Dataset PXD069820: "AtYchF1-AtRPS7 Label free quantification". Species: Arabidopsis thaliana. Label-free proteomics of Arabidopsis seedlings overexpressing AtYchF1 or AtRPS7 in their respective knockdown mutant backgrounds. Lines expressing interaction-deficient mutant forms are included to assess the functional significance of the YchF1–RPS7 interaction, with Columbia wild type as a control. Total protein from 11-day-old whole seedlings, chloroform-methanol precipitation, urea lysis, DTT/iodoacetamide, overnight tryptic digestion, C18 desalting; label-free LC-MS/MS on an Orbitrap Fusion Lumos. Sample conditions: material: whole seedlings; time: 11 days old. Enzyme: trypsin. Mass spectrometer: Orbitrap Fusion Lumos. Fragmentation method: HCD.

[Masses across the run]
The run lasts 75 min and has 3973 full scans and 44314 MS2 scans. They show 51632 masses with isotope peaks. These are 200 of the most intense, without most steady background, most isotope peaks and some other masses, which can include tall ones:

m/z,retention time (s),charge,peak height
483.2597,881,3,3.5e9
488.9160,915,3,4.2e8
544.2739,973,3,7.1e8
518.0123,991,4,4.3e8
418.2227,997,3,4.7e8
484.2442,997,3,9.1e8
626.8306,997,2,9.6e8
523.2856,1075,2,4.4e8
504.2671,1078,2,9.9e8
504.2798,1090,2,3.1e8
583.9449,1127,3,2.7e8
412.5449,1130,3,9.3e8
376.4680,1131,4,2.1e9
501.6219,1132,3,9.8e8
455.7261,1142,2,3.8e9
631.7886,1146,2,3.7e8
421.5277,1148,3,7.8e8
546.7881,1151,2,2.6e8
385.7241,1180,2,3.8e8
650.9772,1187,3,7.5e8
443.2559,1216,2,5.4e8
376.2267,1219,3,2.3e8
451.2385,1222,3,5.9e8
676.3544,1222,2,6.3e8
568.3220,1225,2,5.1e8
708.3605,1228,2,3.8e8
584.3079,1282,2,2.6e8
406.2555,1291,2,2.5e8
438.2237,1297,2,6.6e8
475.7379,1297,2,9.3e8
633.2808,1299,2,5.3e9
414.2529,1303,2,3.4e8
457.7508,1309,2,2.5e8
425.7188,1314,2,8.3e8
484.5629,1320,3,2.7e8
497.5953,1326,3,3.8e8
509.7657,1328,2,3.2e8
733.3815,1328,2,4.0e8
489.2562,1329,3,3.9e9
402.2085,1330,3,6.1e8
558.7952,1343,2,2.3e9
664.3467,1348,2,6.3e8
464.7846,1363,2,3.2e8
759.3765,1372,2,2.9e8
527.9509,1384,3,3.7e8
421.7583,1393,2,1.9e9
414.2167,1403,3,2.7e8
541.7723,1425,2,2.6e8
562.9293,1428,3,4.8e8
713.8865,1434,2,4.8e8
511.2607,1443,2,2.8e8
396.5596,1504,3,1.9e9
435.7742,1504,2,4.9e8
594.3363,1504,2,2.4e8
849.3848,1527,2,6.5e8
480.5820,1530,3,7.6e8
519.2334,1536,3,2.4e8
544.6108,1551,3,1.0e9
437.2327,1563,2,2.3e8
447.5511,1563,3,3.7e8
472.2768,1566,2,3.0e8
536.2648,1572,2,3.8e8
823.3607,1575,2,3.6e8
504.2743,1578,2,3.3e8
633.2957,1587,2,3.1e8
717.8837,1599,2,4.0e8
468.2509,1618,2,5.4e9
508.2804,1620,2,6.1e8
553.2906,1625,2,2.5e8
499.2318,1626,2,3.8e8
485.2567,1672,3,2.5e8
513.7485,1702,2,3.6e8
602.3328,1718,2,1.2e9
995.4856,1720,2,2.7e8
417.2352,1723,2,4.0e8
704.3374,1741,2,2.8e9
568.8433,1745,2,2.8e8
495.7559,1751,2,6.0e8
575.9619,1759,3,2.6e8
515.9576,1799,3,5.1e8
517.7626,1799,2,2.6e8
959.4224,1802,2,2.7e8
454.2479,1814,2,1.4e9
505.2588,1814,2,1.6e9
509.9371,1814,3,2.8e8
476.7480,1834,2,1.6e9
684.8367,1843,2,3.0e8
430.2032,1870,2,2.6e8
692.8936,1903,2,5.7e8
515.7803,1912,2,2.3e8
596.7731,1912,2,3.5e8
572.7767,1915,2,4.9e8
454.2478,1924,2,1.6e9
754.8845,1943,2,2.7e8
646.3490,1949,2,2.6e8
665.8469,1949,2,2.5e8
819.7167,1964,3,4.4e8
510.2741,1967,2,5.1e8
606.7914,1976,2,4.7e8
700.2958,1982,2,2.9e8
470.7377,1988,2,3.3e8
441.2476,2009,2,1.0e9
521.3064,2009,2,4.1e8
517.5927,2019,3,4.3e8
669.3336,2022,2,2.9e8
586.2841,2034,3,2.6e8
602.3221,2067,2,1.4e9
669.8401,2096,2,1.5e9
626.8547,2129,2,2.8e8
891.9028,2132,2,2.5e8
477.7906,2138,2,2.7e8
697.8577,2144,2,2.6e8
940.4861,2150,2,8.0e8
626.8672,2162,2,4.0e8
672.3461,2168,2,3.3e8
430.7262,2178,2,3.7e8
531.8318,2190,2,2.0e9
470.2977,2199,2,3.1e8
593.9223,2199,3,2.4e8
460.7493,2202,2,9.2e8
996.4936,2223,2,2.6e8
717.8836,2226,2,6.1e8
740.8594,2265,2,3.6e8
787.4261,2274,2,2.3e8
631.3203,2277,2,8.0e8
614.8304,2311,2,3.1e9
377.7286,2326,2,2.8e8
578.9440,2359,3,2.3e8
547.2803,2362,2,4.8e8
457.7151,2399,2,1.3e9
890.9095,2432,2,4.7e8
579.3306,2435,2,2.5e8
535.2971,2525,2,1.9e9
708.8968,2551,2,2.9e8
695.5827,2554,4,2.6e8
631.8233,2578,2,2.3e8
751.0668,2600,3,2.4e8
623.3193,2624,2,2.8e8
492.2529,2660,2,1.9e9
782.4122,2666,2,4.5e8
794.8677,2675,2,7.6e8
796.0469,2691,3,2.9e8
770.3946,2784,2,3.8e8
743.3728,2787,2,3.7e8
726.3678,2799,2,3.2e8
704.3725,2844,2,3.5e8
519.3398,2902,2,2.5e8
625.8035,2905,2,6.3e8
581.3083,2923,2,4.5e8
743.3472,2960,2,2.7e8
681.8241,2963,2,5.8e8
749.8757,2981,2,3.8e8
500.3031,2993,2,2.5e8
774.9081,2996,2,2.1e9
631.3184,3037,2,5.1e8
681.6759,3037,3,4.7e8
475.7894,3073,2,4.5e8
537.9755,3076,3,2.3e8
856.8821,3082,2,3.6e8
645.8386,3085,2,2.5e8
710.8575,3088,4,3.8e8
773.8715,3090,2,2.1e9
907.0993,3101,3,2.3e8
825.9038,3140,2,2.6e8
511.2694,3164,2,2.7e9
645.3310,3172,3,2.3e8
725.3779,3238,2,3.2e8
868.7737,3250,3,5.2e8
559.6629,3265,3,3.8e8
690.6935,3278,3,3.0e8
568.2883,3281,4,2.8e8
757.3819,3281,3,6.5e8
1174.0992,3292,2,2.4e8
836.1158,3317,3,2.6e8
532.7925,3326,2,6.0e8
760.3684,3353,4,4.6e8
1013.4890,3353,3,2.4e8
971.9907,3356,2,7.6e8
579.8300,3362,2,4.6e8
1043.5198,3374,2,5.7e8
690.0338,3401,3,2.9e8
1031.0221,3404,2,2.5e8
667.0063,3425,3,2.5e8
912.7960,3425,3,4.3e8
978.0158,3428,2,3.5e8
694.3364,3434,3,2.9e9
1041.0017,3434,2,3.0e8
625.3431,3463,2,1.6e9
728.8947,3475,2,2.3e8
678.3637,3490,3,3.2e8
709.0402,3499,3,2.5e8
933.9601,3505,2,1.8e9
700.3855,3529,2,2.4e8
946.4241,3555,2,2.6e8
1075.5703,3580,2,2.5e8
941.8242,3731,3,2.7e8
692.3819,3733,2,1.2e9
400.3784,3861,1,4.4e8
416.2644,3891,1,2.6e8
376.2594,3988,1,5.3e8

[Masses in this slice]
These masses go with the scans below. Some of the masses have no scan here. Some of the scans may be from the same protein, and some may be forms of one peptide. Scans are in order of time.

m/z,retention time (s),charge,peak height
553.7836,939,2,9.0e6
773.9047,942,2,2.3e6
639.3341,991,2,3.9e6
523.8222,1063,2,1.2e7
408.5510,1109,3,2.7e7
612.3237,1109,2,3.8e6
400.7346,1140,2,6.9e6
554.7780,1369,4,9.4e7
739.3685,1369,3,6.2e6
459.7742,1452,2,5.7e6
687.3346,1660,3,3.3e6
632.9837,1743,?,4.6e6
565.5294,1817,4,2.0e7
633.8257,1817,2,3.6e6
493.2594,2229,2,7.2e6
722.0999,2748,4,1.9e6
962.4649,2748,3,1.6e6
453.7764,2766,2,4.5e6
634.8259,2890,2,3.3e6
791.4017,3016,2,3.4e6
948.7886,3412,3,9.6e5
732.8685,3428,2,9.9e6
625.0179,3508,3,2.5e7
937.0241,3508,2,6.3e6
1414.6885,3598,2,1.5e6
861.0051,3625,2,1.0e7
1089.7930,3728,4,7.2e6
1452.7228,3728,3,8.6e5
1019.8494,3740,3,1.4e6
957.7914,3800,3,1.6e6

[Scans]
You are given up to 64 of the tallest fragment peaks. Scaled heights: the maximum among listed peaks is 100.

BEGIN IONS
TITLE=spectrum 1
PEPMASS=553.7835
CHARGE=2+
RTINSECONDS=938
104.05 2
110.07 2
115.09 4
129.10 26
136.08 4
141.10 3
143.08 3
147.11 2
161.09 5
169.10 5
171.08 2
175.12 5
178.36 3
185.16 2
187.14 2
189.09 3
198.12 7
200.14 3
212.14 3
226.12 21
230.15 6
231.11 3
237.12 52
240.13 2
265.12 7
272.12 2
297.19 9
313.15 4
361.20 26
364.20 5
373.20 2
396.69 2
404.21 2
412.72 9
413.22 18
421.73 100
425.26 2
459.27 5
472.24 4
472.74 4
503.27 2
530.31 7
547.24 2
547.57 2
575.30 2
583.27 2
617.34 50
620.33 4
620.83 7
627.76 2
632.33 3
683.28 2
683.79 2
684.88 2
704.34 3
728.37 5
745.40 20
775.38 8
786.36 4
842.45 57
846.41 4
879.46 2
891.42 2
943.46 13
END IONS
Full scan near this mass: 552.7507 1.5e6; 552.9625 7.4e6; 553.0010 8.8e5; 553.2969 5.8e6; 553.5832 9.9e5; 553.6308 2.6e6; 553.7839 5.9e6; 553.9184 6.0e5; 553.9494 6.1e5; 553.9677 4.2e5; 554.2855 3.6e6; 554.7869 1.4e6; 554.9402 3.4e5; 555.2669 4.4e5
Best hit: TYPQSAGNIR (very strong, 99%)
Assigned peaks: {"y1": 175.12, "y4": 459.27, "y5": 530.31, "y6": 617.34, "y7": 745.40, "y7^2": 373.20, "y8": 842.45, "y8^2": 421.73, "y9^2": 503.27, "b2": 265.12, "y7-NH3": 728.37, "y7-H2O^2": 364.20, "y8-H2O^2": 412.72, "y8-NH3^2": 413.22, "a2": 237.12, "int(PQ-CO)": 198.12, "int(PQ)": 226.12, "int(PQS)": 313.15, "Imm-Y": 136.08}

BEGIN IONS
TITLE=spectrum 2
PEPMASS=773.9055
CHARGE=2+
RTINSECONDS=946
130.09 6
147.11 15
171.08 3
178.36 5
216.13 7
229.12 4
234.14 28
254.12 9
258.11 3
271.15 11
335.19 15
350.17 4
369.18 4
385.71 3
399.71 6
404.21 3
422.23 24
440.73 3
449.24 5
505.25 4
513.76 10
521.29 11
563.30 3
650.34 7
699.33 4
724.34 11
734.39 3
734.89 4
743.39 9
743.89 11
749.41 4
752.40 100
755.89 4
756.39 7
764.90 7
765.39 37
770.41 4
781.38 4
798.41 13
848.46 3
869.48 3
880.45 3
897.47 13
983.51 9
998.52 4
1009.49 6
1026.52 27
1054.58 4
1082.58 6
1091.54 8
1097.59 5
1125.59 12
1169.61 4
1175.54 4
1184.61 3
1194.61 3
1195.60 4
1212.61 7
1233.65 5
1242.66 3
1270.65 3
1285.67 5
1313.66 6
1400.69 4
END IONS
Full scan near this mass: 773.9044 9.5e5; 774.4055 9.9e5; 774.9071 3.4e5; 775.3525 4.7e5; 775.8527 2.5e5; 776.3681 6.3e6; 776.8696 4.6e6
Best hit: NRPC(+57.02)K(+43.01)VVEVSTSK (strong, 90%)
Assigned peaks: {"y1": 147.11, "y2": 234.14, "y3": 335.19, "y4": 422.23, "y5": 521.29, "y6": 650.34, "y7": 749.41, "b2": 271.15, "b5": 699.33, "b6": 798.41, "b6^2": 399.71, "b7": 897.47, "b7^2": 449.24, "b8": 1026.52, "b8^2": 513.76, "b9": 1125.59, "b9^2": 563.30, "b10": 1212.61, "b11": 1313.66, "b12": 1400.69, "y1-NH3": 130.09, "y2-H2O": 216.13, "y4-H2O": 404.21, "b2-NH3": 254.12, "b6-NH3": 781.38, "b7-NH3": 880.45, "b7-NH3^2": 440.73, "b8-NH3": 1009.49, "b8-NH3^2": 505.25, "b10-H2O": 1194.61, "b10-NH3": 1195.60, "a6": 770.41, "a7": 869.48, "a8": 998.52, "a9": 1097.59, "a11": 1285.67, "precursor-H2O^2": 764.90, "precursor-NH3^2": 765.39, "int(VE)": 229.12}

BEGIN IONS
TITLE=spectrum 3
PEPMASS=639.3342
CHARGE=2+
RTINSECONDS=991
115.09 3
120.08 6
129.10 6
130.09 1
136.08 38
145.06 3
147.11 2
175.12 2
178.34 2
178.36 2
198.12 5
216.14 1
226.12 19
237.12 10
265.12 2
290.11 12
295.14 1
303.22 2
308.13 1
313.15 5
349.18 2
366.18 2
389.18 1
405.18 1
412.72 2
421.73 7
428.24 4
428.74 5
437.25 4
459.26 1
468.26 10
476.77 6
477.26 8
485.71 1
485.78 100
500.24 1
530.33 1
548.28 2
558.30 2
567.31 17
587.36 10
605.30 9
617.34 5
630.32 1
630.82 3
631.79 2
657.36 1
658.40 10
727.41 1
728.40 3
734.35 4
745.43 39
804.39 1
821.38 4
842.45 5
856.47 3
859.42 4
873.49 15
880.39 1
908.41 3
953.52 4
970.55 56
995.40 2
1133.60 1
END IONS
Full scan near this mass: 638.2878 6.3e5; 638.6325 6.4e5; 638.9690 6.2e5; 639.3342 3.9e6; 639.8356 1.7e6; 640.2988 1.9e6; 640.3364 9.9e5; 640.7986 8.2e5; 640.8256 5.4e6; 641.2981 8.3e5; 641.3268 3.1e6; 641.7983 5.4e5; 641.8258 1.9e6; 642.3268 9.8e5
Best hit: (+43.01)-TYPQSAGNIRK (strong, 85%)
Assigned peaks: {"y1": 147.11, "y2": 303.22, "y5": 587.36, "y6": 658.40, "y7": 745.43, "y8": 873.49, "y8^2": 437.25, "y9": 970.55, "y9^2": 485.78, "y10": 1133.60, "y10^2": 567.31, "b1": 145.06, "b2": 308.13, "b3": 405.18, "y1-H2O": 129.10, "y1-NH3": 130.09, "y7-NH3": 728.40, "y8-NH3": 856.47, "y8-H2O^2": 428.24, "y8-NH3^2": 428.74, "y9-NH3": 953.52, "y9-H2O^2": 476.77, "y9-NH3^2": 477.26, "b2-H2O": 290.11, "precursor-NH3^2": 630.82, "int(PQ-CO)": 198.12, "int(PQ)": 226.12, "int(PQS-H2O)": 295.14, "int(PQS)": 313.15, "int(YPQ)": 389.18, "Imm-Y": 136.08}

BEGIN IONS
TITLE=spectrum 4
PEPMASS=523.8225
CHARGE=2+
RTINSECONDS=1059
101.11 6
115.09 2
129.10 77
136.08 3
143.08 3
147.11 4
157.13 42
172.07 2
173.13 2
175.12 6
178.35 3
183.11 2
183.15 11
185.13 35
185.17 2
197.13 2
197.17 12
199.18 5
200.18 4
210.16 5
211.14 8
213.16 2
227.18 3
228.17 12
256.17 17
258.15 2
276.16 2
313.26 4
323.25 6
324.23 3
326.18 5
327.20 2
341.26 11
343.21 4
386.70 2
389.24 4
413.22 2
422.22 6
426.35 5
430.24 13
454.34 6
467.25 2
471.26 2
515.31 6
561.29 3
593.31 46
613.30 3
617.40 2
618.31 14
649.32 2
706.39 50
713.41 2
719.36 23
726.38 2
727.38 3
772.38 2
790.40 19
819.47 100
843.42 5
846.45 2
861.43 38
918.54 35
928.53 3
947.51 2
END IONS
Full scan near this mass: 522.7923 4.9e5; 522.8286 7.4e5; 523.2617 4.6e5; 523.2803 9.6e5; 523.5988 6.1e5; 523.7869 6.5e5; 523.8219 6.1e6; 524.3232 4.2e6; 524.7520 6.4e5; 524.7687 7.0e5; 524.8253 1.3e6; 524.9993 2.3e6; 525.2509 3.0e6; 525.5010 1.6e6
Best hit: KVIIYSPAR (very strong, 99%)
Assigned peaks: {"y1": 175.12, "y3": 343.21, "y4": 430.24, "y5": 593.31, "y6": 706.39, "y7": 819.47, "y8": 918.54, "b2": 228.17, "b3": 341.26, "b4": 454.34, "b5": 617.40, "y3-NH3": 326.18, "y4-NH3": 413.22, "b2-H2O": 210.16, "b2-NH3": 211.14, "b3-H2O": 323.25, "b3-NH3": 324.23, "a1": 101.11, "a2": 200.18, "a3": 313.26, "a4": 426.35, "precursor-NH3^2": 515.31, "int(VI-CO)": 185.17, "int(II-CO)": 199.18, "int(VI)": 213.16, "int(II)": 227.18, "Imm-Y": 136.08}
Likely interfering peptide: ALAATGGDLEK, 2+, precursor 523.28. Ions: y1 147.11, b2 185.13, b3 256.17, y2 276.16, b4 327.20, y3 389.24, y5 561.29, y6 618.31, y7 719.36, y8 790.40, y9 861.43

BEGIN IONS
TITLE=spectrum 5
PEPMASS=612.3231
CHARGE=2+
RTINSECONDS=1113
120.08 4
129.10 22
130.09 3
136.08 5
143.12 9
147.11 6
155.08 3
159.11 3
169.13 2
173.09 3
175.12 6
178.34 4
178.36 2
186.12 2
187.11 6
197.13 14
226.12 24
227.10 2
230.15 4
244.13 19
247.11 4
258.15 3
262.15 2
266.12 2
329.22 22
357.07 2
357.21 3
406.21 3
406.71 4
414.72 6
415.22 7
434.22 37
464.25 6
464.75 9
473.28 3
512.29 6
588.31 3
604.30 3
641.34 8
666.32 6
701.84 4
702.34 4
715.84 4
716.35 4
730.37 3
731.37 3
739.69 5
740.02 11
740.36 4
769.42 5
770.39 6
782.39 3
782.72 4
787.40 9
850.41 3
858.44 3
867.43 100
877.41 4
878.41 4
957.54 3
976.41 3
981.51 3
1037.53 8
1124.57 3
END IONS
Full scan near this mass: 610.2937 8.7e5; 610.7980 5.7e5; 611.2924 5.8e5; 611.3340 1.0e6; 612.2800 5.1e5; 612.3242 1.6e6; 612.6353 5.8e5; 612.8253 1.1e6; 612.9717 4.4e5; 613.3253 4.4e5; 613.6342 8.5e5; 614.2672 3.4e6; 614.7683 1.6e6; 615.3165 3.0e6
Best hit: VSGIPEEHLSR (very strong, 99%)
Assigned peaks: {"y1": 175.12, "y2": 262.15, "y4": 512.29, "y5": 641.34, "y6": 770.39, "y7": 867.43, "y7^2": 434.22, "y9": 1037.53, "y10": 1124.57, "b2": 187.11, "b3": 244.13, "b4": 357.21, "y7-NH3": 850.41, "b3-H2O": 226.12, "a2": 159.11, "a4": 329.22, "int(PE)": 227.10, "int(SGI)": 258.15}

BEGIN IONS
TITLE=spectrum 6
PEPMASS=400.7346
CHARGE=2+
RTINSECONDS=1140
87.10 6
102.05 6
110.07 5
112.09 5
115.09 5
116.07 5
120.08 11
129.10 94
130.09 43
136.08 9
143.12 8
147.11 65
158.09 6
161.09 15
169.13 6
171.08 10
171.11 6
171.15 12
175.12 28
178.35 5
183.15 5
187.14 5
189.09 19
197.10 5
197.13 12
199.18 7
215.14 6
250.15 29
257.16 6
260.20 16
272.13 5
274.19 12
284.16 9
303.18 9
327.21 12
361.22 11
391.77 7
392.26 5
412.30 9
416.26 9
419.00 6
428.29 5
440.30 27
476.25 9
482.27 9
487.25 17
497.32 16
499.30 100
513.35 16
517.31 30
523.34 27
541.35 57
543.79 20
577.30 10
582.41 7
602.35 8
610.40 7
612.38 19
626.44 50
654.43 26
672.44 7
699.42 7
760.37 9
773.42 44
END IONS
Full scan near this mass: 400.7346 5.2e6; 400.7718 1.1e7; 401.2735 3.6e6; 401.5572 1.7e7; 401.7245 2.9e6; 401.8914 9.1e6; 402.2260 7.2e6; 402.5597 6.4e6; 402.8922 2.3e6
Best hit: TSLPLNR (strong, 95%)
Assigned peaks: {"y1": 175.12, "y4": 499.30, "y4^2": 250.15, "y5": 612.38, "y6": 699.42, "b2": 189.09, "y1-NH3": 158.09, "y2-NH3": 272.13, "y4-NH3": 482.27, "b2-H2O": 171.08, "b3-H2O": 284.16, "a2": 161.09, "Imm-R-NH3": 112.09}
Likely interfering peptide: LGMKPVTDVSR, 3+, precursor 401.56. Ions: b2 171.11, y3 361.22, y4 476.25, y5 577.30, y7 773.42

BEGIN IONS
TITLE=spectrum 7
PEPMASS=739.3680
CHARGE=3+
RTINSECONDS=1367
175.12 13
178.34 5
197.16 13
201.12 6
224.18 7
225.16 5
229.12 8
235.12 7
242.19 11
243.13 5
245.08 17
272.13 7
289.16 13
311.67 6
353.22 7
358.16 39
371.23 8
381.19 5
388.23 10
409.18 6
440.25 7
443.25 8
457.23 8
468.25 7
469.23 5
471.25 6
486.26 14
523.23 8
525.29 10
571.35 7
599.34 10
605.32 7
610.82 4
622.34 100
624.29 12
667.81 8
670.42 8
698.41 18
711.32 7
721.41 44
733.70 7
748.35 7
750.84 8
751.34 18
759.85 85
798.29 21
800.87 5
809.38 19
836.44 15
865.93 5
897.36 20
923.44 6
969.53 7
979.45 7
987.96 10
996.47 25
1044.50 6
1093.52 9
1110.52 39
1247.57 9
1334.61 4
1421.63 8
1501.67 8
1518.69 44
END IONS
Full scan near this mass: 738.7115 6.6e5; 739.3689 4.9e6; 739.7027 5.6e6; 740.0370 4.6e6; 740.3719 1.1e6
Best hit: KLEDIVPSSHNC(+57.02)DVPHVNR (very strong, 99%)
Assigned peaks: {"y1": 175.12, "y2": 289.16, "y3": 388.23, "y4": 525.29, "y5": 622.34, "y5^2": 311.67, "y6": 721.41, "y7": 836.44, "y8": 996.47, "y9": 1110.52, "y10": 1247.57, "y10^2": 624.29, "y11": 1334.61, "y11^2": 667.81, "y12": 1421.63, "y12^2": 711.32, "y13": 1518.69, "y13^2": 759.85, "y14^2": 809.38, "y15^2": 865.93, "y16^2": 923.44, "y17^2": 987.96, "y18^2": 1044.50, "b2": 242.19, "b3": 371.23, "b4": 486.26, "b5": 599.34, "b6": 698.41, "b9": 969.53, "b11^2": 610.82, "b13^2": 748.35, "y5-NH3": 605.32, "y8-NH3": 979.45, "y13-NH3": 1501.67, "y13-H2O^2": 750.84, "y13-NH3^2": 751.34, "y14-NH3^2": 800.87, "b2-H2O": 224.18, "b2-NH3": 225.16, "b3-H2O": 353.22, "b4-H2O": 468.25, "b4-NH3": 469.23, "b4-NH3^2": 235.12, "a5": 571.35, "a6": 670.42, "precursor-NH3^3": 733.70, "int(DI-CO)": 201.12, "int(DI)": 229.12, "int(LE)": 243.13, "int(ED)": 245.08, "int(PSS)": 272.13, "int(LED)": 358.16, "int(PSSH)": 409.18, "int(EDIV)": 457.23, "int(LEDI)": 471.25, "int(PSSHN)": 523.23}

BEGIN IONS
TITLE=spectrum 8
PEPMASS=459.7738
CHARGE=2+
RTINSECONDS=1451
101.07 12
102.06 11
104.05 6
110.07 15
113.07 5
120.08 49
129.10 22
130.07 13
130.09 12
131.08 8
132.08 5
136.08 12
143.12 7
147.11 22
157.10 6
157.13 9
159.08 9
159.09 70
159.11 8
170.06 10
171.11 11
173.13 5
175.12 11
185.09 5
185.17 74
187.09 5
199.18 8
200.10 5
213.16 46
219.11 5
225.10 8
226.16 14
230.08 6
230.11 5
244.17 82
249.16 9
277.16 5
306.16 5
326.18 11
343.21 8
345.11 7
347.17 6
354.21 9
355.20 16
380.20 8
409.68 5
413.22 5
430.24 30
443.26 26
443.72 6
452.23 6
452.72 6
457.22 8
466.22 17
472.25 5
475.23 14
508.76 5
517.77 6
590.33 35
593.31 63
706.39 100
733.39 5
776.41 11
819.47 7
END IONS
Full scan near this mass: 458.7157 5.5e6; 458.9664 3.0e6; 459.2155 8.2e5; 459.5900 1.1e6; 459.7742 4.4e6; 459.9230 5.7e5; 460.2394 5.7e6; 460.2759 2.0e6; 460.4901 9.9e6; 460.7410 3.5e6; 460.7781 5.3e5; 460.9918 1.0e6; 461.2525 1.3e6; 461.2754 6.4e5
Against scan 4, this peptide measures about 128.10 Da lighter. Shared peaks include that scan's y1, y3, y4, y5, y6 and y7. Moved by the same mass: scan 4's b3 to 213.16 (b2 here).
Best hit: VIIYSPAR (very strong, 99%)
Assigned peaks: {"y1": 175.12, "y3": 343.21, "y4": 430.24, "y5": 593.31, "y6": 706.39, "y7": 819.47, "b2": 213.16, "y3-NH3": 326.18, "y4-NH3": 413.22, "a2": 185.17, "Imm-Y": 136.08}

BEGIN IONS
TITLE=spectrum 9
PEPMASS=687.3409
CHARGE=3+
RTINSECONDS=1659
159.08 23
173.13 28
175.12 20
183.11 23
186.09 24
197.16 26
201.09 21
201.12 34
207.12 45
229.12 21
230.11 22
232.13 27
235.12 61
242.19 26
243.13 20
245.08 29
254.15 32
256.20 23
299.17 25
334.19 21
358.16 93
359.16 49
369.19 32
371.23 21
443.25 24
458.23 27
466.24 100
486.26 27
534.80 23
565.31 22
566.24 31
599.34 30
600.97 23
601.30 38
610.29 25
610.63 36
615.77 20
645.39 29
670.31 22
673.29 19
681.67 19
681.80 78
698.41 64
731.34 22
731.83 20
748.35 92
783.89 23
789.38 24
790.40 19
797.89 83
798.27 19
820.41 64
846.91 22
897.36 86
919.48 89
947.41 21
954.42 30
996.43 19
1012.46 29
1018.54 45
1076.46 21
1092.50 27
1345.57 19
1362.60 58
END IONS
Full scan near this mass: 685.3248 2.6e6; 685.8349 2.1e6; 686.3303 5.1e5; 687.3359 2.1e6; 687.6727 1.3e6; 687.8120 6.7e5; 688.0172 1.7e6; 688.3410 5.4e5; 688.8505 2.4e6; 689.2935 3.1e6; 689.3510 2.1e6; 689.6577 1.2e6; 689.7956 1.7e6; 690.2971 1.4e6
Compared with scan 7, the neutral mass is about 156.08 Da lighter. Recurring here: that scan's b2, b3, b4, b5, b6 and b13^2. Shifted by that mass, divided by the ion's charge: scan 7's y9 to 954.42 (y8 here), y13 to 1362.60 (y12 here), y13^2 to 681.80 (y12^2 here), y14^2 to 731.34 (y13^2 here).
Best hit: KLEDIVPSSHNC(+57.02)DVPHVN (strong, 90%)
Assigned peaks: {"y2": 232.13, "y3": 369.19, "y4": 466.24, "y5": 565.31, "y8": 954.42, "y12": 1362.60, "y12^2": 681.80, "y13^2": 731.34, "b2": 242.19, "b3": 371.23, "b4": 486.26, "b5": 599.34, "b6": 698.41, "b13^2": 748.35, "b14^2": 797.89, "y12-NH3": 1345.57, "y12-NH3^2": 673.29, "b4-NH3^2": 235.12, "b14-NH3^2": 789.38, "precursor-NH3^3": 681.67, "int(VPH)": 334.19, "int(LED)": 358.16}

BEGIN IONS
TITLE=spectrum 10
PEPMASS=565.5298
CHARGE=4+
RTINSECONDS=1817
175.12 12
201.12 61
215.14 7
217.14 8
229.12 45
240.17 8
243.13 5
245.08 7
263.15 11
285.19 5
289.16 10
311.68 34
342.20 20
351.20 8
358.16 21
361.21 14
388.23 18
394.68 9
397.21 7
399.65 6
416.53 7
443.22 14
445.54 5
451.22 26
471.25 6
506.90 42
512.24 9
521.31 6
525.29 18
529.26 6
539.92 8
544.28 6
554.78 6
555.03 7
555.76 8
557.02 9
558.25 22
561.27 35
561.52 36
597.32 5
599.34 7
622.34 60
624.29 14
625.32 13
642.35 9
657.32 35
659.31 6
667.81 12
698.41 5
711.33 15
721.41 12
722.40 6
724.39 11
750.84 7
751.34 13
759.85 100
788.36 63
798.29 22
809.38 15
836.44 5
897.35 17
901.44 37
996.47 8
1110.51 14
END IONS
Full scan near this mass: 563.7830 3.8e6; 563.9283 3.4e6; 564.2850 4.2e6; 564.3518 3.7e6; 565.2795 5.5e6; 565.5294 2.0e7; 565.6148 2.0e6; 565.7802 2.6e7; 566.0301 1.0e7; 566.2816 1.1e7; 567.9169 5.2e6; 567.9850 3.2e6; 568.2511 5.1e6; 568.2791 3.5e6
Against scan 7, this peptide measures about 43.01 Da heavier. The peaks in common include that scan's y7, y8, y9, y10^2, y11^2, y12^2, y13^2 and y14^2. Shifted by that mass: that scan's b2 to 285.19, b4 to 529.26, b5 to 642.35.
Best hit: (+43.01)-KLEDIVPSSHNC(+57.02)DVPHVNR (weak, 60%); or K(+43.01)LEDIVPSSHNC(+57.02)DVPHVNR (very weak, 25%)
These differ only in where the modification sits.
Assigned peaks under the best match: {"y1": 175.12, "y2": 289.16, "y3": 388.23, "y4": 525.29, "y4^2": 263.15, "y5": 622.34, "y5^2": 311.68, "y6": 721.41, "y6^2": 361.21, "y7": 836.44, "y8": 996.47, "y9": 1110.51, "y9^2": 555.76, "y10^2": 624.29, "y10^3": 416.53, "y11^2": 667.81, "y11^3": 445.54, "y12^2": 711.33, "y13^2": 759.85, "y13^3": 506.90, "y14^2": 809.38, "y14^3": 539.92, "b2": 285.19, "b4": 529.26, "b5": 642.35, "y13-H2O^2": 750.84, "y13-NH3^2": 751.34, "b3-NH3": 397.21, "b4-NH3": 512.24, "b5-NH3": 625.32, "b6-NH3": 724.39, "precursor-NH3^4": 561.27, "int(DI-CO)": 201.12, "int(LE-CO)": 215.14, "int(DI)": 229.12, "int(LE)": 243.13, "int(ED)": 245.08, "int(LED)": 358.16, "int(LEDI)": 471.25, "precursor-NH3^4 13C": 561.52}

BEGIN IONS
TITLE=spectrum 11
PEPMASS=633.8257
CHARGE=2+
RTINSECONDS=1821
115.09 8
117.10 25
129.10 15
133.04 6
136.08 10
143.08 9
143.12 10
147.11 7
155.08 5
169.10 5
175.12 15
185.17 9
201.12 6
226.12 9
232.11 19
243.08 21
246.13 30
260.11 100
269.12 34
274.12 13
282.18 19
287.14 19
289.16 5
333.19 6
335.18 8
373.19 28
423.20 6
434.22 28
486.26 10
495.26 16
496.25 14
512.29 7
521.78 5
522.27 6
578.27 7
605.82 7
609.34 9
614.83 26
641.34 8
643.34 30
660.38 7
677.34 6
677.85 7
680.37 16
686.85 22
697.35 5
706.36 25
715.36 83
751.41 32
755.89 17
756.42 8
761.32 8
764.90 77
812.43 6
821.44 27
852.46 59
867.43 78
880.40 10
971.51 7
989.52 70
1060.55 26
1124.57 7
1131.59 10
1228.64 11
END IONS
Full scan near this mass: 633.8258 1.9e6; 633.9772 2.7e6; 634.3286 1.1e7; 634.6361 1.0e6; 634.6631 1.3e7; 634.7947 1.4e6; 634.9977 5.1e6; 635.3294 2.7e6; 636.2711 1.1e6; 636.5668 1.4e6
Relative to scan 5, this peptide measures about 43.01 Da heavier. Recurring here: that scan's y1, y4, y5, y7, y7^2 and y10. Moved by the same mass: that scan's b3 to 287.14.
Best hit: (+43.01)-VSGIPEEHLSR (strong, 85%)
Assigned peaks: {"y1": 175.12, "y4": 512.29, "y5": 641.34, "y7": 867.43, "y7^2": 434.22, "y10": 1124.57, "b1": 143.08, "b3": 287.14, "b3-H2O": 269.12, "a1": 115.09}

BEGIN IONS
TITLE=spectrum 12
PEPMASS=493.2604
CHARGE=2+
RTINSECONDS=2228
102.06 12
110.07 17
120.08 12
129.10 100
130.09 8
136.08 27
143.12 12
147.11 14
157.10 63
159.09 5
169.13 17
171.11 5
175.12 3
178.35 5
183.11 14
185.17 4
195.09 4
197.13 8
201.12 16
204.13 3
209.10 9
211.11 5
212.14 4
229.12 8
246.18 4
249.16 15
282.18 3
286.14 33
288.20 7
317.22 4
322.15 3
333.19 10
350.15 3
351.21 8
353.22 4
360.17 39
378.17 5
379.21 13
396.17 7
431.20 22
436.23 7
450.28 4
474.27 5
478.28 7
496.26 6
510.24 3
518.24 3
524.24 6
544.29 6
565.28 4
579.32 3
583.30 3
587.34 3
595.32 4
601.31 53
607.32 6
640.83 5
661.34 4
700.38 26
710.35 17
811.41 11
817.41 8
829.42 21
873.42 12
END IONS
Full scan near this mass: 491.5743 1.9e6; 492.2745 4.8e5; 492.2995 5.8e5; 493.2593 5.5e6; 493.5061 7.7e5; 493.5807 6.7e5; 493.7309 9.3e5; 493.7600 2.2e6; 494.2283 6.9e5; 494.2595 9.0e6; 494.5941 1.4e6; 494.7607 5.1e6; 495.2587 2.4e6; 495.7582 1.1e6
Best hit: GVEVGLAHGF (very strong, 99%)
Assigned peaks: {"y3": 360.17, "y4": 431.20, "y5": 544.29, "y6": 601.31, "y7": 700.38, "y8": 829.42, "b2": 157.10, "b3": 286.14, "y8-H2O": 811.41, "a2": 129.10, "int(GL-CO)": 143.12, "int(GL)": 171.11, "int(HG)": 195.09, "int(VE-CO)": 201.12, "int(AH)": 209.10, "int(VE-H2O)": 211.11, "int(VE)": 229.12, "int(GLAH)": 379.21, "Imm-E": 102.06, "Imm-H": 110.07, "Imm-F": 120.08}

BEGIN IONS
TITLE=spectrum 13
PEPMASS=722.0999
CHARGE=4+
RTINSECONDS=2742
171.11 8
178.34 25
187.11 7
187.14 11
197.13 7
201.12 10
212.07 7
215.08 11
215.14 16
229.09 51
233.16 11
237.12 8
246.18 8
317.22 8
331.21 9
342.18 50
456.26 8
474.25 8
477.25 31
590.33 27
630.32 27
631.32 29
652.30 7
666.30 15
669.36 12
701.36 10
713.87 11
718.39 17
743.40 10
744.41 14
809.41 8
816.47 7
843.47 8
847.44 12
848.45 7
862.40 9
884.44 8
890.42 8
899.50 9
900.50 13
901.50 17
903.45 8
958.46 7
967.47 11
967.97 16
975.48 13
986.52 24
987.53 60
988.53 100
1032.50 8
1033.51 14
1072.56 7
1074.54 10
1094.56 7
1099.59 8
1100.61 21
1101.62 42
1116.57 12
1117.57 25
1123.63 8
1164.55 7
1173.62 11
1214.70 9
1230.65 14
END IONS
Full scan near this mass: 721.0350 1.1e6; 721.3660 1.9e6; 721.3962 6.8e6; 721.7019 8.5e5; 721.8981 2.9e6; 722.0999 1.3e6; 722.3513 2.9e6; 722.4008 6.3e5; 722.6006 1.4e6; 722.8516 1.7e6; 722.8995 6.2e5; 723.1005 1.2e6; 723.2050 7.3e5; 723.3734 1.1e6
Best hit: unassigned

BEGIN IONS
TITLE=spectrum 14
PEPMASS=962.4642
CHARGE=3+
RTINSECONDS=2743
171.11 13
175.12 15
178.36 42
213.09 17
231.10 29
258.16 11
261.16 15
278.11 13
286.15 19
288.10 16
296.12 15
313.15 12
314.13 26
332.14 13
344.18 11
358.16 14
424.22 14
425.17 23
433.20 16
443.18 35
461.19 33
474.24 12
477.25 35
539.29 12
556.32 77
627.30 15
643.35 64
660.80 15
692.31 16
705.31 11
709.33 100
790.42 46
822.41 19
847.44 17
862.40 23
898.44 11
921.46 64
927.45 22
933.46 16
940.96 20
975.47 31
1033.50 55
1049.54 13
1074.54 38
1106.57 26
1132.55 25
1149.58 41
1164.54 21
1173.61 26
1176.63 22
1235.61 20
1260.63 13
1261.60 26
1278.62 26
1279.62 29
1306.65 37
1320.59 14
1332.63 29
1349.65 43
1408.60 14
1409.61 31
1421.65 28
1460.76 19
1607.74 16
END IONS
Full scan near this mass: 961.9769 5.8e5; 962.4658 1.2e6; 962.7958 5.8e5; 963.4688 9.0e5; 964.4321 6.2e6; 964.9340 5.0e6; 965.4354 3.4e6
Best hit: no confident match

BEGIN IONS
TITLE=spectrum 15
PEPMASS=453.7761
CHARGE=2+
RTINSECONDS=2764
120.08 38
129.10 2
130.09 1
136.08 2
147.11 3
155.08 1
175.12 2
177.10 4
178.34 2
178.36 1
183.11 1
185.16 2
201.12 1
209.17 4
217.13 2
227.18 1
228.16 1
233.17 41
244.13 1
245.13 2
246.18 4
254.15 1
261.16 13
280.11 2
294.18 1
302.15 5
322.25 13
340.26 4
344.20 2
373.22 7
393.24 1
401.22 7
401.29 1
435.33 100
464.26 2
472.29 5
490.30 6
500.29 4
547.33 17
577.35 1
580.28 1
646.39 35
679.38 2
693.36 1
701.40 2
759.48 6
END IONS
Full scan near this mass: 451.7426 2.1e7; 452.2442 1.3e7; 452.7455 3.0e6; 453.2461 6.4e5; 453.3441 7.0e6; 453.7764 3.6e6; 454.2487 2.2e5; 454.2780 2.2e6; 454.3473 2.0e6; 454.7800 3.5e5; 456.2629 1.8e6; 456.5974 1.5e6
Best hit: FLVGPFVK (very strong, 99%)
Assigned peaks: {"y1": 147.11, "y2": 246.18, "y4": 490.30, "y5": 547.33, "y6": 646.39, "y7": 759.48, "b2": 261.16, "y1-H2O": 129.10, "y1-NH3": 130.09, "y4-H2O": 472.29, "a2": 233.17, "int(GP)": 155.08, "int(PF-CO)": 217.13, "int(PF)": 245.13, "int(VGP)": 254.15, "int(GPF)": 302.15, "int(PFV)": 344.20, "int(VGPF)": 401.22, "Imm-F": 120.08}

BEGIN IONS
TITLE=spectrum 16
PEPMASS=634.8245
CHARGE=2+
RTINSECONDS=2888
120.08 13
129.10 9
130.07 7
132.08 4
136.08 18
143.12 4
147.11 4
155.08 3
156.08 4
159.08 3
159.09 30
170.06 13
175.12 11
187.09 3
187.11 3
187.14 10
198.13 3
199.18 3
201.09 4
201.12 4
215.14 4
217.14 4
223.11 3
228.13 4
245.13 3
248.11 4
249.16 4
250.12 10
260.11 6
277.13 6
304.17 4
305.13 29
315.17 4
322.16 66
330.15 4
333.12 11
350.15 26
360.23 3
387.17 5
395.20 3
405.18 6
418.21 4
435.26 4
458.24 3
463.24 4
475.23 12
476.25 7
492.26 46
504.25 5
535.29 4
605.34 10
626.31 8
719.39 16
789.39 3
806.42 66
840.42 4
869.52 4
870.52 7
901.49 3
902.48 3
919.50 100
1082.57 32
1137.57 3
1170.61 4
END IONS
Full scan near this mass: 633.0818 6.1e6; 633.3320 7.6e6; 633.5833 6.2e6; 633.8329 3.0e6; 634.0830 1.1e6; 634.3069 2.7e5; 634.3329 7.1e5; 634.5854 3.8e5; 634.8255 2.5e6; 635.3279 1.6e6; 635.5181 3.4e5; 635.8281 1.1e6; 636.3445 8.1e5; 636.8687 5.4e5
Best hit: WYLSNLPGYR (very strong, 99%)
Assigned peaks: {"y1": 175.12, "y3": 395.20, "y4": 492.26, "y5": 605.34, "y6": 719.39, "y7": 806.42, "y8": 919.50, "y9": 1082.57, "b2": 350.15, "b3": 463.24, "y4-NH3": 475.23, "y7-NH3": 789.39, "y8-H2O": 901.49, "y8-NH3": 902.48, "a2": 322.16, "precursor-NH3^2": 626.31, "int(PG)": 155.08, "int(LS)": 201.12, "int(NL)": 228.13, "int(LSN)": 315.17, "Imm-Y": 136.08, "Imm-W": 159.09}

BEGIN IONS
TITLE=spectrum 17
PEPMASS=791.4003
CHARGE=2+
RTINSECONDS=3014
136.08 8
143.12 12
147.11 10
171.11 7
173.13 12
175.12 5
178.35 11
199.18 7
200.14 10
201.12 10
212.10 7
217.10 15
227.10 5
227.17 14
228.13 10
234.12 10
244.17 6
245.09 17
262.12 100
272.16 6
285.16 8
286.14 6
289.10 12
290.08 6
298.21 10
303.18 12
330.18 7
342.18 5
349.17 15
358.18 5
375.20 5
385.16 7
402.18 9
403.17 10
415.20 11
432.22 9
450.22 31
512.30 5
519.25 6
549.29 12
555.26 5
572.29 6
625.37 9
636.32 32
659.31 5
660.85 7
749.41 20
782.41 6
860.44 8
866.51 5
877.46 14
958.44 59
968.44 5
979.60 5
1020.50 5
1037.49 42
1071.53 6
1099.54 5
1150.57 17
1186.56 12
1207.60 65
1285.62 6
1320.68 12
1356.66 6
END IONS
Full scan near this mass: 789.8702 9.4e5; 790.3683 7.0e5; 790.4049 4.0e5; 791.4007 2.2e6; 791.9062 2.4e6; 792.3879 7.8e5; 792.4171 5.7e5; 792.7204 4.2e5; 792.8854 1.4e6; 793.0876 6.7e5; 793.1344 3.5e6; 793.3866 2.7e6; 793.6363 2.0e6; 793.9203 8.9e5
Best hit: FNIGLC(+57.02)QLSVTSDK (very strong, 99%)
Assigned peaks: {"y1": 147.11, "y3": 349.17, "y4": 450.22, "y5": 549.29, "y6": 636.32, "y7": 749.41, "y8": 877.46, "y9": 1037.49, "y9^2": 519.25, "y10": 1150.57, "y11": 1207.60, "y12^2": 660.85, "b2": 262.12, "b3": 375.20, "b4": 432.22, "y8-NH3": 860.44, "b2-NH3": 245.09, "b3-NH3": 358.18, "b4-NH3": 415.20, "a2": 234.12, "int(IG-CO)": 143.12, "int(IG)": 171.11, "int(LS-CO)": 173.13, "int(NI-CO)": 200.14, "int(LS)": 201.12, "int(NI)": 228.13, "int(NIG)": 285.16, "int(C(+57.02)Q)": 289.10, "int(LC(+57.02)Q)": 402.18}

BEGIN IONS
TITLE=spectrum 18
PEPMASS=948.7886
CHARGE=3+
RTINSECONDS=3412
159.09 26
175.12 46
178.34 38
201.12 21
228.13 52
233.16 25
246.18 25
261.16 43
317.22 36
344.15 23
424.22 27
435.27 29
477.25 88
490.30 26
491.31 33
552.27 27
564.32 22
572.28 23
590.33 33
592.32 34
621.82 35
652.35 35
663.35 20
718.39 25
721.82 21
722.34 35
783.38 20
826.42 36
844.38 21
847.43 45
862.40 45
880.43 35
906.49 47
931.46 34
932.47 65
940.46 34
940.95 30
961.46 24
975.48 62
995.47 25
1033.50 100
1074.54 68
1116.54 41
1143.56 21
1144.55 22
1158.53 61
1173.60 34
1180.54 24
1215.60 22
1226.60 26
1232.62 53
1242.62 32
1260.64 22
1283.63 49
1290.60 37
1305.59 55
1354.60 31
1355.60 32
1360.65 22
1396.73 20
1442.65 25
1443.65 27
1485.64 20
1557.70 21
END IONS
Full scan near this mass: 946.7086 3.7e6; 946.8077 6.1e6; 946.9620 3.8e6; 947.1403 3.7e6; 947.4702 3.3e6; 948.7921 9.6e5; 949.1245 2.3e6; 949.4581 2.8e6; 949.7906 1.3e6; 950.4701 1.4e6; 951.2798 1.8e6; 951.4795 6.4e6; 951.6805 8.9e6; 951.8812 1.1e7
Best hit: LGFDEGKDIVVSVMSSM(+15.99)GEEQIC(+57.02)AVK (very strong, 98%)
Assigned peaks: {"y2": 246.18, "y3": 317.22, "y4": 477.25, "y5": 590.33, "y6": 718.39, "y7": 847.43, "y7^2": 424.22, "y9": 1033.50, "y10": 1180.54, "y12": 1354.60, "y13": 1485.64, "b8": 862.40, "b9": 975.48, "b10": 1074.54, "b11": 1173.60, "b12": 1260.64, "y12-CH4SO": 1290.60, "b8-H2O": 844.38, "b12-H2O": 1242.62, "b12-H2O^2": 621.82, "y12 13C": 1355.60}

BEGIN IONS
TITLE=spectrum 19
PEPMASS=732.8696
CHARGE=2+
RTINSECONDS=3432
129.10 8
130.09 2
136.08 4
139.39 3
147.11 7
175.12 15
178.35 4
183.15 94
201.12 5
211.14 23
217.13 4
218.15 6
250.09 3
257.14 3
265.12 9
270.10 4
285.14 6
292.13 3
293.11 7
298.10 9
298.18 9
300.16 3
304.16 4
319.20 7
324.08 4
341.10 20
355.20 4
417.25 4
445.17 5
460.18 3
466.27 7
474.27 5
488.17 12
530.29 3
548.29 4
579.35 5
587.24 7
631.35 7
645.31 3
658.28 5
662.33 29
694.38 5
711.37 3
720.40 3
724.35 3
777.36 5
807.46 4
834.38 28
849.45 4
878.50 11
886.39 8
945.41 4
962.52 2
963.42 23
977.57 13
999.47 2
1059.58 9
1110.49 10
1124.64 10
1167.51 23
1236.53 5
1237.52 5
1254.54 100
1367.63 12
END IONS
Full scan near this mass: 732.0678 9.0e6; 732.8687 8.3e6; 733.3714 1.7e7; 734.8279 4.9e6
Best hit: (+43.01)-C(+57.02)HFVAIDIFTAK (strong, 90%)
Assigned peaks: {"y1": 147.11, "y2": 218.15, "y3": 319.20, "y4": 466.27, "y5": 579.35, "y6": 694.38, "y7": 807.46, "y8": 878.50, "y9": 977.57, "y10": 1124.64, "y11^2": 631.35, "b2": 341.10, "b3": 488.17, "b4": 587.24, "b5": 658.28, "b7": 886.39, "b8": 999.47, "y1-H2O": 129.10, "y1-NH3": 130.09, "y2-NH3": 201.12, "a3": 460.18, "precursor-NH3^2": 724.35, "int(AID)": 300.16}

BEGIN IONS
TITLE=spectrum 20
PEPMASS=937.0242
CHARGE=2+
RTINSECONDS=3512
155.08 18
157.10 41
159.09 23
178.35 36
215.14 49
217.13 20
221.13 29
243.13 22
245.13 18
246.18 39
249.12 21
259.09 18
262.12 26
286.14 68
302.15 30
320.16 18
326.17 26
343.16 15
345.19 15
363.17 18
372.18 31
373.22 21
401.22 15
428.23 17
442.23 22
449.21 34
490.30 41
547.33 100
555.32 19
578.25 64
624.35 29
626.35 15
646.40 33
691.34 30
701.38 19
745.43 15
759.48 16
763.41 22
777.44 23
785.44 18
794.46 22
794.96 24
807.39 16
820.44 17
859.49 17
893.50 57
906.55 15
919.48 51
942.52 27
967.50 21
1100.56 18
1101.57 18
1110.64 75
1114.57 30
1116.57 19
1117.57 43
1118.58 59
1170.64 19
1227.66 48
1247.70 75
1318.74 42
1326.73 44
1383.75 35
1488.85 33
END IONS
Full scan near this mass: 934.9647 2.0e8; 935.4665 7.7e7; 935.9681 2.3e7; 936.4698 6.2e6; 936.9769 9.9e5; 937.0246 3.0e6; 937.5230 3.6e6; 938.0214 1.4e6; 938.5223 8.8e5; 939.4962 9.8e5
Relative to scan 12, this peptide measures about 887.53 Da heavier. The peaks in common include that scan's b2 and b3. Shifted by that mass: scan 12's y3 to 1247.70 (y11 here), y4 to 1318.74 (y12 here), y6 to 1488.85 (y14 here).
Best hit: GVEVGLAHGFFLVGPFVK (very strong, 99%)
Assigned peaks: {"y2": 246.18, "y4": 490.30, "y5": 547.33, "y6": 646.40, "y7": 759.48, "y8": 906.55, "y10": 1110.64, "y11": 1247.70, "y11^2": 624.35, "y12": 1318.74, "y14": 1488.85, "y15^2": 794.46, "b2": 157.10, "b3": 286.14, "b5": 442.23, "b6": 555.32, "b7": 626.35, "b8": 763.41, "b9": 820.44, "b10": 967.50, "b11": 1114.57, "b12": 1227.66, "b13": 1326.73, "b14": 1383.75, "int(GP)": 155.08, "int(PF-CO)": 217.13, "int(PF)": 245.13, "int(GPF)": 302.15, "int(VGPF)": 401.22, "y15^2 13C": 794.96}

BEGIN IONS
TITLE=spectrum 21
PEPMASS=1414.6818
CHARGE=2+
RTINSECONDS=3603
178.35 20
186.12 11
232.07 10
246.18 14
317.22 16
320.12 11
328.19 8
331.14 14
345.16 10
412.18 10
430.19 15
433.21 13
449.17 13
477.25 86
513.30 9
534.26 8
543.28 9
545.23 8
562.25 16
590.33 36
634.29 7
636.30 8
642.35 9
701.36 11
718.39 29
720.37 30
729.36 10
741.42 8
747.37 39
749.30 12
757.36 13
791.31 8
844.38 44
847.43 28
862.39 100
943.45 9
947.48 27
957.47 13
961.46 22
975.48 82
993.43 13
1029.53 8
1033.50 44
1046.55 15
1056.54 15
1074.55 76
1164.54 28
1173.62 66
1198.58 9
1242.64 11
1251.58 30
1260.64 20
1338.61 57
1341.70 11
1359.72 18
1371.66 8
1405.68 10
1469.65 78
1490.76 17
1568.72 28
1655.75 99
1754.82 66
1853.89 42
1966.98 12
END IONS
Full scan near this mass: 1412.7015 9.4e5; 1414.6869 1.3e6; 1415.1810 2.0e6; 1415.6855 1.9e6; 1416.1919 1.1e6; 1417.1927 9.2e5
Relative to scan 18, this peptide measures about 15.99 Da lighter. Shared peaks include scan 18's b12, y2, y3, y4, y5, y6, y7 and y9. Moved by the same mass: scan 18's y10 to 1164.54, y12 to 1338.61, y13 to 1469.65.
Best hit: LGFDEGKDIVVSVMSSMGEEQIC(+57.02)AVK (very strong, 99%)
Assigned peaks: {"y2": 246.18, "y3": 317.22, "y4": 477.25, "y5": 590.33, "y6": 718.39, "y7": 847.43, "y9": 1033.50, "y10": 1164.54, "y11": 1251.58, "y12": 1338.61, "y13": 1469.65, "y14": 1568.72, "y15": 1655.75, "y16": 1754.82, "y17": 1853.89, "y18": 1966.98, "y22^2": 1198.58, "b4": 433.21, "b5": 562.25, "b7": 747.37, "b8": 862.39, "b9": 975.48, "b10": 1074.55, "b11": 1173.62, "b12": 1260.64, "b13": 1359.72, "b14": 1490.76, "y6-NH3": 701.36, "b7-H2O": 729.36, "b8-H2O": 844.38, "b9-H2O": 957.47, "b10-H2O": 1056.54, "b12-H2O": 1242.64, "b13-H2O": 1341.70, "a5": 534.26, "a9": 947.48, "a10": 1046.55, "precursor-H2O^2": 1405.68, "int(GK)": 186.12, "int(C(+57.02)A)": 232.07, "int(GFD)": 320.12, "int(DIV)": 328.19, "int(C(+57.02)AV)": 331.14, "int(IC(+57.02)A)": 345.16, "int(DEGK)": 430.19, "int(GFDE)": 449.17}

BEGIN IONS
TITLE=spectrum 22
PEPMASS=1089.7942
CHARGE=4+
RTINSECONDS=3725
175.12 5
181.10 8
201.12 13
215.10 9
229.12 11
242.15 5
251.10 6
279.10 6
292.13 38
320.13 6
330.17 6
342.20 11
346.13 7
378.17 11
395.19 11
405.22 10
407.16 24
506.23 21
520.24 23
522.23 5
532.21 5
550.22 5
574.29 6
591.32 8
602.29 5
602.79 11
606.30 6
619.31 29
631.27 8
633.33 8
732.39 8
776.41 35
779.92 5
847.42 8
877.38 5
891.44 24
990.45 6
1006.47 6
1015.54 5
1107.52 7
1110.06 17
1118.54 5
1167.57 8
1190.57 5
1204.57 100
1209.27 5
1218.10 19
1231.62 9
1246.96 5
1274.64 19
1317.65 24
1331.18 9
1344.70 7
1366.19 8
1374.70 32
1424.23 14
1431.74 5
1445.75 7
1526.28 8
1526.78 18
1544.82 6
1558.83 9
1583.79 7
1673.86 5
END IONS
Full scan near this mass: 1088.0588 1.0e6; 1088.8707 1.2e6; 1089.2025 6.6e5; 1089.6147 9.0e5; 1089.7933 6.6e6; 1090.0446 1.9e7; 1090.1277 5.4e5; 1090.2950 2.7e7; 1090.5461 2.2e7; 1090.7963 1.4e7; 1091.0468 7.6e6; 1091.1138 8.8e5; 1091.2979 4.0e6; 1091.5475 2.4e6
Best hit: VDYQLIDITEDGFVSLLTDSGGTKDDLKLPTDDGLTAQMR (very strong, 99%)
Assigned peaks: {"y1": 175.12, "y5": 606.30, "y7": 776.41, "y8": 891.44, "y9": 1006.47, "y10": 1107.52, "y11": 1204.57, "y11^2": 602.79, "y12": 1317.65, "y13": 1445.75, "y14": 1558.83, "y14^2": 779.92, "y15": 1673.86, "y21^2": 1110.06, "y22^2": 1167.57, "y23^2": 1218.10, "y24^2": 1274.64, "y25^2": 1331.18, "y26^2": 1374.70, "y27^2": 1424.23, "y29^2": 1526.28, "y30^2": 1583.79, "b2": 215.10, "b3": 378.17, "b4": 506.23, "b5": 619.31, "b6": 732.39, "b7": 847.42, "y26-NH3^2": 1366.19, "b5-NH3": 602.29, "a5": 591.32, "int(SL)": 201.12, "int(ID)": 229.12, "int(QL)": 242.15, "int(DY-CO)": 251.10, "int(DY)": 279.10, "int(YQ)": 292.13, "int(DGF)": 320.13, "int(DIT)": 330.17, "int(LID)": 342.20, "int(TED)": 346.13, "int(YQL)": 405.22, "int(DYQ)": 407.16, "int(DYQL)": 520.24, "y29^2 13C": 1526.78}

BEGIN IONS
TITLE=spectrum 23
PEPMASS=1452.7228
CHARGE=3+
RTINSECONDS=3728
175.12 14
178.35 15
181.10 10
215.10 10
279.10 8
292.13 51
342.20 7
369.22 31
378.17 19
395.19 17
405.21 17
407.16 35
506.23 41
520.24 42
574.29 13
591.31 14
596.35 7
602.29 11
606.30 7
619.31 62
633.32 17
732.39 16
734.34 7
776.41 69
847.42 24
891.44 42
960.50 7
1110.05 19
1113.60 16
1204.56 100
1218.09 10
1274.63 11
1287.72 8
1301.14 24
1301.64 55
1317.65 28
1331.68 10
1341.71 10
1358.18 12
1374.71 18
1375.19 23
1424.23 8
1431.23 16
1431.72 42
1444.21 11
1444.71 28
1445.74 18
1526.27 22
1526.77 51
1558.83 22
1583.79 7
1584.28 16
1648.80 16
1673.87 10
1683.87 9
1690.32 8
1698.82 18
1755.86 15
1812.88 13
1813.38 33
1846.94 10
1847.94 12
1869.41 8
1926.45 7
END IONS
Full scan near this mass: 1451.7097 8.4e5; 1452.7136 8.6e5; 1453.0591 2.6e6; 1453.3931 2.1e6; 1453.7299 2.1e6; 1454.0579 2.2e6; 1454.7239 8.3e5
The same neutral mass as scan 22, in a different charge state and at about the same time. Recurring here: that scan's y14, y15, y21^2, y23^2, y24^2, y27^2, y29^2 and y30^2.
Best hit: VDYQLIDITEDGFVSLLTDSGGTKDDLKLPTDDGLTAQMR (very strong, 99%)
Assigned peaks: {"y1": 175.12, "y5": 606.30, "y7": 776.41, "y8": 891.44, "y11": 1204.56, "y12": 1317.65, "y13": 1445.74, "y14": 1558.83, "y15": 1673.87, "y21^2": 1110.05, "y23^2": 1218.09, "y24^2": 1274.63, "y27^2": 1424.23, "y29^2": 1526.27, "y30^2": 1583.79, "y32^2": 1698.82, "y34^2": 1812.88, "y35^2": 1869.41, "b2": 215.10, "b3": 378.17, "b4": 506.23, "b5": 619.31, "b6": 732.39, "b7": 847.42, "b8": 960.50, "b36^2": 1926.45, "y32-NH3^2": 1690.32, "b5-NH3": 602.29, "a5": 591.31, "int(DY)": 279.10, "int(YQ)": 292.13, "int(LID)": 342.20, "int(YQL)": 405.21, "int(DYQ)": 407.16, "int(DYQL)": 520.24, "y29^2 13C": 1526.77, "y30^2 13C": 1584.28, "y34^2 13C": 1813.38}

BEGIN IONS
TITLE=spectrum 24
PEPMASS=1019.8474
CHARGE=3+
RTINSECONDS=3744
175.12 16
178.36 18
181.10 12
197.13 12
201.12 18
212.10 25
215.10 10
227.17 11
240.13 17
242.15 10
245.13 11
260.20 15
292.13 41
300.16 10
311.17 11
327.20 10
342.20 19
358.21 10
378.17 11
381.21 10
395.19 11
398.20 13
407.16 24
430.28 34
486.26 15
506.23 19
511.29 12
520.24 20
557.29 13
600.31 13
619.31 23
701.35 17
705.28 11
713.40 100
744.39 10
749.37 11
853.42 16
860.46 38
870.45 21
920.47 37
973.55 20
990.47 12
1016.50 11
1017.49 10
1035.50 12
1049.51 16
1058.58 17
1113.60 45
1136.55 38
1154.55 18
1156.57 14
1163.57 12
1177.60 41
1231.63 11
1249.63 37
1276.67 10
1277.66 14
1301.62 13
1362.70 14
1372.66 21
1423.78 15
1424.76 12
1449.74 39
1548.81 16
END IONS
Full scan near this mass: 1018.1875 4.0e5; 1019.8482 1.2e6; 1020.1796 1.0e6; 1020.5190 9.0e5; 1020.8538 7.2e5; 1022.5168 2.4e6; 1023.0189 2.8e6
Against scan 23, this peptide measures about 1298.63 Da lighter. Recurring here: that scan's b2, b3, b4 and b5. Shifted by that mass, divided by the ion's charge: scan 23's y14 to 260.20 (y2 here), y32^2 to 1049.51 (y20^2 here), y34^2 to 1163.57 (y22^2 here).
Best hit: VDYQLIDITEDGFVSLLTDSGGTKDDLK (very strong, 99%)
Assigned peaks: {"y2": 260.20, "y9": 920.47, "y10": 1035.50, "y11": 1136.55, "y12": 1249.63, "y13": 1362.70, "y14": 1449.74, "y15": 1548.81, "y20^2": 1049.51, "y22^2": 1163.57, "y24^2": 1276.67, "b2": 215.10, "b3": 378.17, "b4": 506.23, "b5": 619.31, "y10-H2O": 1017.49, "y19-NH3^2": 990.47, "y22-H2O^2": 1154.55, "int(LID)": 342.20, "int(DYQ)": 407.16, "int(DYQL)": 520.24}

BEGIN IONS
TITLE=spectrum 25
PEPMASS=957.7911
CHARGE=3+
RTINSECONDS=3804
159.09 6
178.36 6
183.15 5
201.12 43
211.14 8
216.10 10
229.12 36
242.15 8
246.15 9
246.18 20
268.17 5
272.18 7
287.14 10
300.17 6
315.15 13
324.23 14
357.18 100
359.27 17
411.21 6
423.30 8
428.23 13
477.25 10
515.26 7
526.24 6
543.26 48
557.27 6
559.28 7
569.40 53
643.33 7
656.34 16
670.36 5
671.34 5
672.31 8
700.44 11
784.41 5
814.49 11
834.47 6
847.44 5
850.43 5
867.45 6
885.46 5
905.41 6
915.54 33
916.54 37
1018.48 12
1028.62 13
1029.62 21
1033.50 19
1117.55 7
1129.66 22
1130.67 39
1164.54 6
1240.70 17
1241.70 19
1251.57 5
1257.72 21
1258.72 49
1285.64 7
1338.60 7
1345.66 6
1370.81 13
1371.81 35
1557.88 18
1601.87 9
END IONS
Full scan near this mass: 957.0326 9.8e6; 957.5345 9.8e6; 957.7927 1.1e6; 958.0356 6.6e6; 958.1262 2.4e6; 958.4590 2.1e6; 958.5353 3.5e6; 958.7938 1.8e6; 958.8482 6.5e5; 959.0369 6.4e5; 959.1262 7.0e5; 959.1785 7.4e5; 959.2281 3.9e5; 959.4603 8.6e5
Best hit: (+43.01)-LGFDEGKDIVVSVMSSMGEEQIC(+57.02)AVK (very weak, 25%); or LGFDEGK(+43.01)DIVVSVMSSMGEEQIC(+57.02)AVK (very weak, 10%)
These differ only in where the modification sits.
Assigned peaks under the best match: {"y2": 246.18, "y4": 477.25, "y7": 847.44, "y9": 1033.50, "y10": 1164.54, "y11": 1251.57, "y12": 1338.60, "b8": 905.41, "b9": 1018.48, "b10": 1117.55, "b10^2": 559.28, "b12-H2O": 1285.64, "b12-H2O^2": 643.33}

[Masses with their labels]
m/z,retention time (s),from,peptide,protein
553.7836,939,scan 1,TYPQSAGNIR,ELF5A-2
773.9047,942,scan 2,NRPC(+57.02)K(+43.01)VVEVSTSK,ELF5A-2 (or a close relative)
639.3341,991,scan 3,(+43.01)-TYPQSAGNIRK,ELF5A-2
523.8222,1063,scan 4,KVIIYSPAR,FRO1
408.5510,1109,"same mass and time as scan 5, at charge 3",VSGIPEEHLSR,FRO1
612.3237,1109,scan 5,VSGIPEEHLSR,FRO1
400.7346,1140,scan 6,TSLPLNR,NLP3
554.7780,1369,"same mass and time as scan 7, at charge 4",KLEDIVPSSHNC(+57.02)DVPHVNR,ELF5A-2 (or a close relative)
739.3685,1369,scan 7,KLEDIVPSSHNC(+57.02)DVPHVNR,ELF5A-2 (or a close relative)
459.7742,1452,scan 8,VIIYSPAR,FRO1
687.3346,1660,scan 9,KLEDIVPSSHNC(+57.02)DVPHVN,ELF5A-2 (or a close relative)
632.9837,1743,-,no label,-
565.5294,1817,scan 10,(+43.01)-KLEDIVPSSHNC(+57.02)DVPHVNR (site uncertain),ELF5A-2 (or a close relative)
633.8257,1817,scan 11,(+43.01)-VSGIPEEHLSR,FRO1
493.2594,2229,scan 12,GVEVGLAHGF,PSAL
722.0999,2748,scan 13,no label,-
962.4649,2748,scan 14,no label,-
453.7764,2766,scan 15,FLVGPFVK,PSAL
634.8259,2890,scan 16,WYLSNLPGYR,PSAL
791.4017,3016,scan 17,FNIGLC(+57.02)QLSVTSDK,NLP3
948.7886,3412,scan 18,LGFDEGKDIVVSVMSSM(+15.99)GEEQIC(+57.02)AVK,ELF5A-2
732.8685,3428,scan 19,(+43.01)-C(+57.02)HFVAIDIFTAK,ELF5A-2
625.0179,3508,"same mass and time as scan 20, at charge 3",GVEVGLAHGFFLVGPFVK,PSAL
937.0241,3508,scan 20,GVEVGLAHGFFLVGPFVK,PSAL
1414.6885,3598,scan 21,LGFDEGKDIVVSVMSSMGEEQIC(+57.02)AVK,ELF5A-2
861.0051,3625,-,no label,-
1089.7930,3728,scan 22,VDYQLIDITEDGFVSLLTDSGGTKDDLKLPTDDGLTAQMR,ELF5A-2
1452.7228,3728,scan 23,VDYQLIDITEDGFVSLLTDSGGTKDDLKLPTDDGLTAQMR,ELF5A-2
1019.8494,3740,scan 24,VDYQLIDITEDGFVSLLTDSGGTKDDLK,ELF5A-2
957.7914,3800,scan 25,(+43.01)-LGFDEGKDIVVSVMSSMGEEQIC(+57.02)AVK (only a guess),"ELF5A-2, if the peptide is right"

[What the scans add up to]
- Scans 1, 2, 3, 7, 9, 10, 18, 19, 21, 22, 23 and 24: 9 peptides of Eukaryotic translation initiation factor 5A-2 (ELF5A-2, Q93VP3). These scans cover residues 18-28, 36-48 and 57-153 of its 159 residues. 3 of the peptides could also come from a close relative. Scan 25 may belong here too.
- Scans 4, 5, 8 and 11: 3 peptides of NADH dehydrogenase [ubiquinone] iron-sulfur protein 4, mitochondrial (FRO1, Q9FJW4). These scans cover residues 42-61 of its 154 residues.
- Scans 6 and 17: 2 peptides of Omega-amidase, chloroplastic (NLP3, Q8RUF8). These scans cover residues 88-101 and 345-351 of its 369 residues.
- Scans 12, 15, 16 and 20: 4 peptides of Photosystem I reaction center subunit XI, chloroplastic (PSAL, Q9SUI4). These scans cover residues 86-95 and 104-121 of its 219 residues.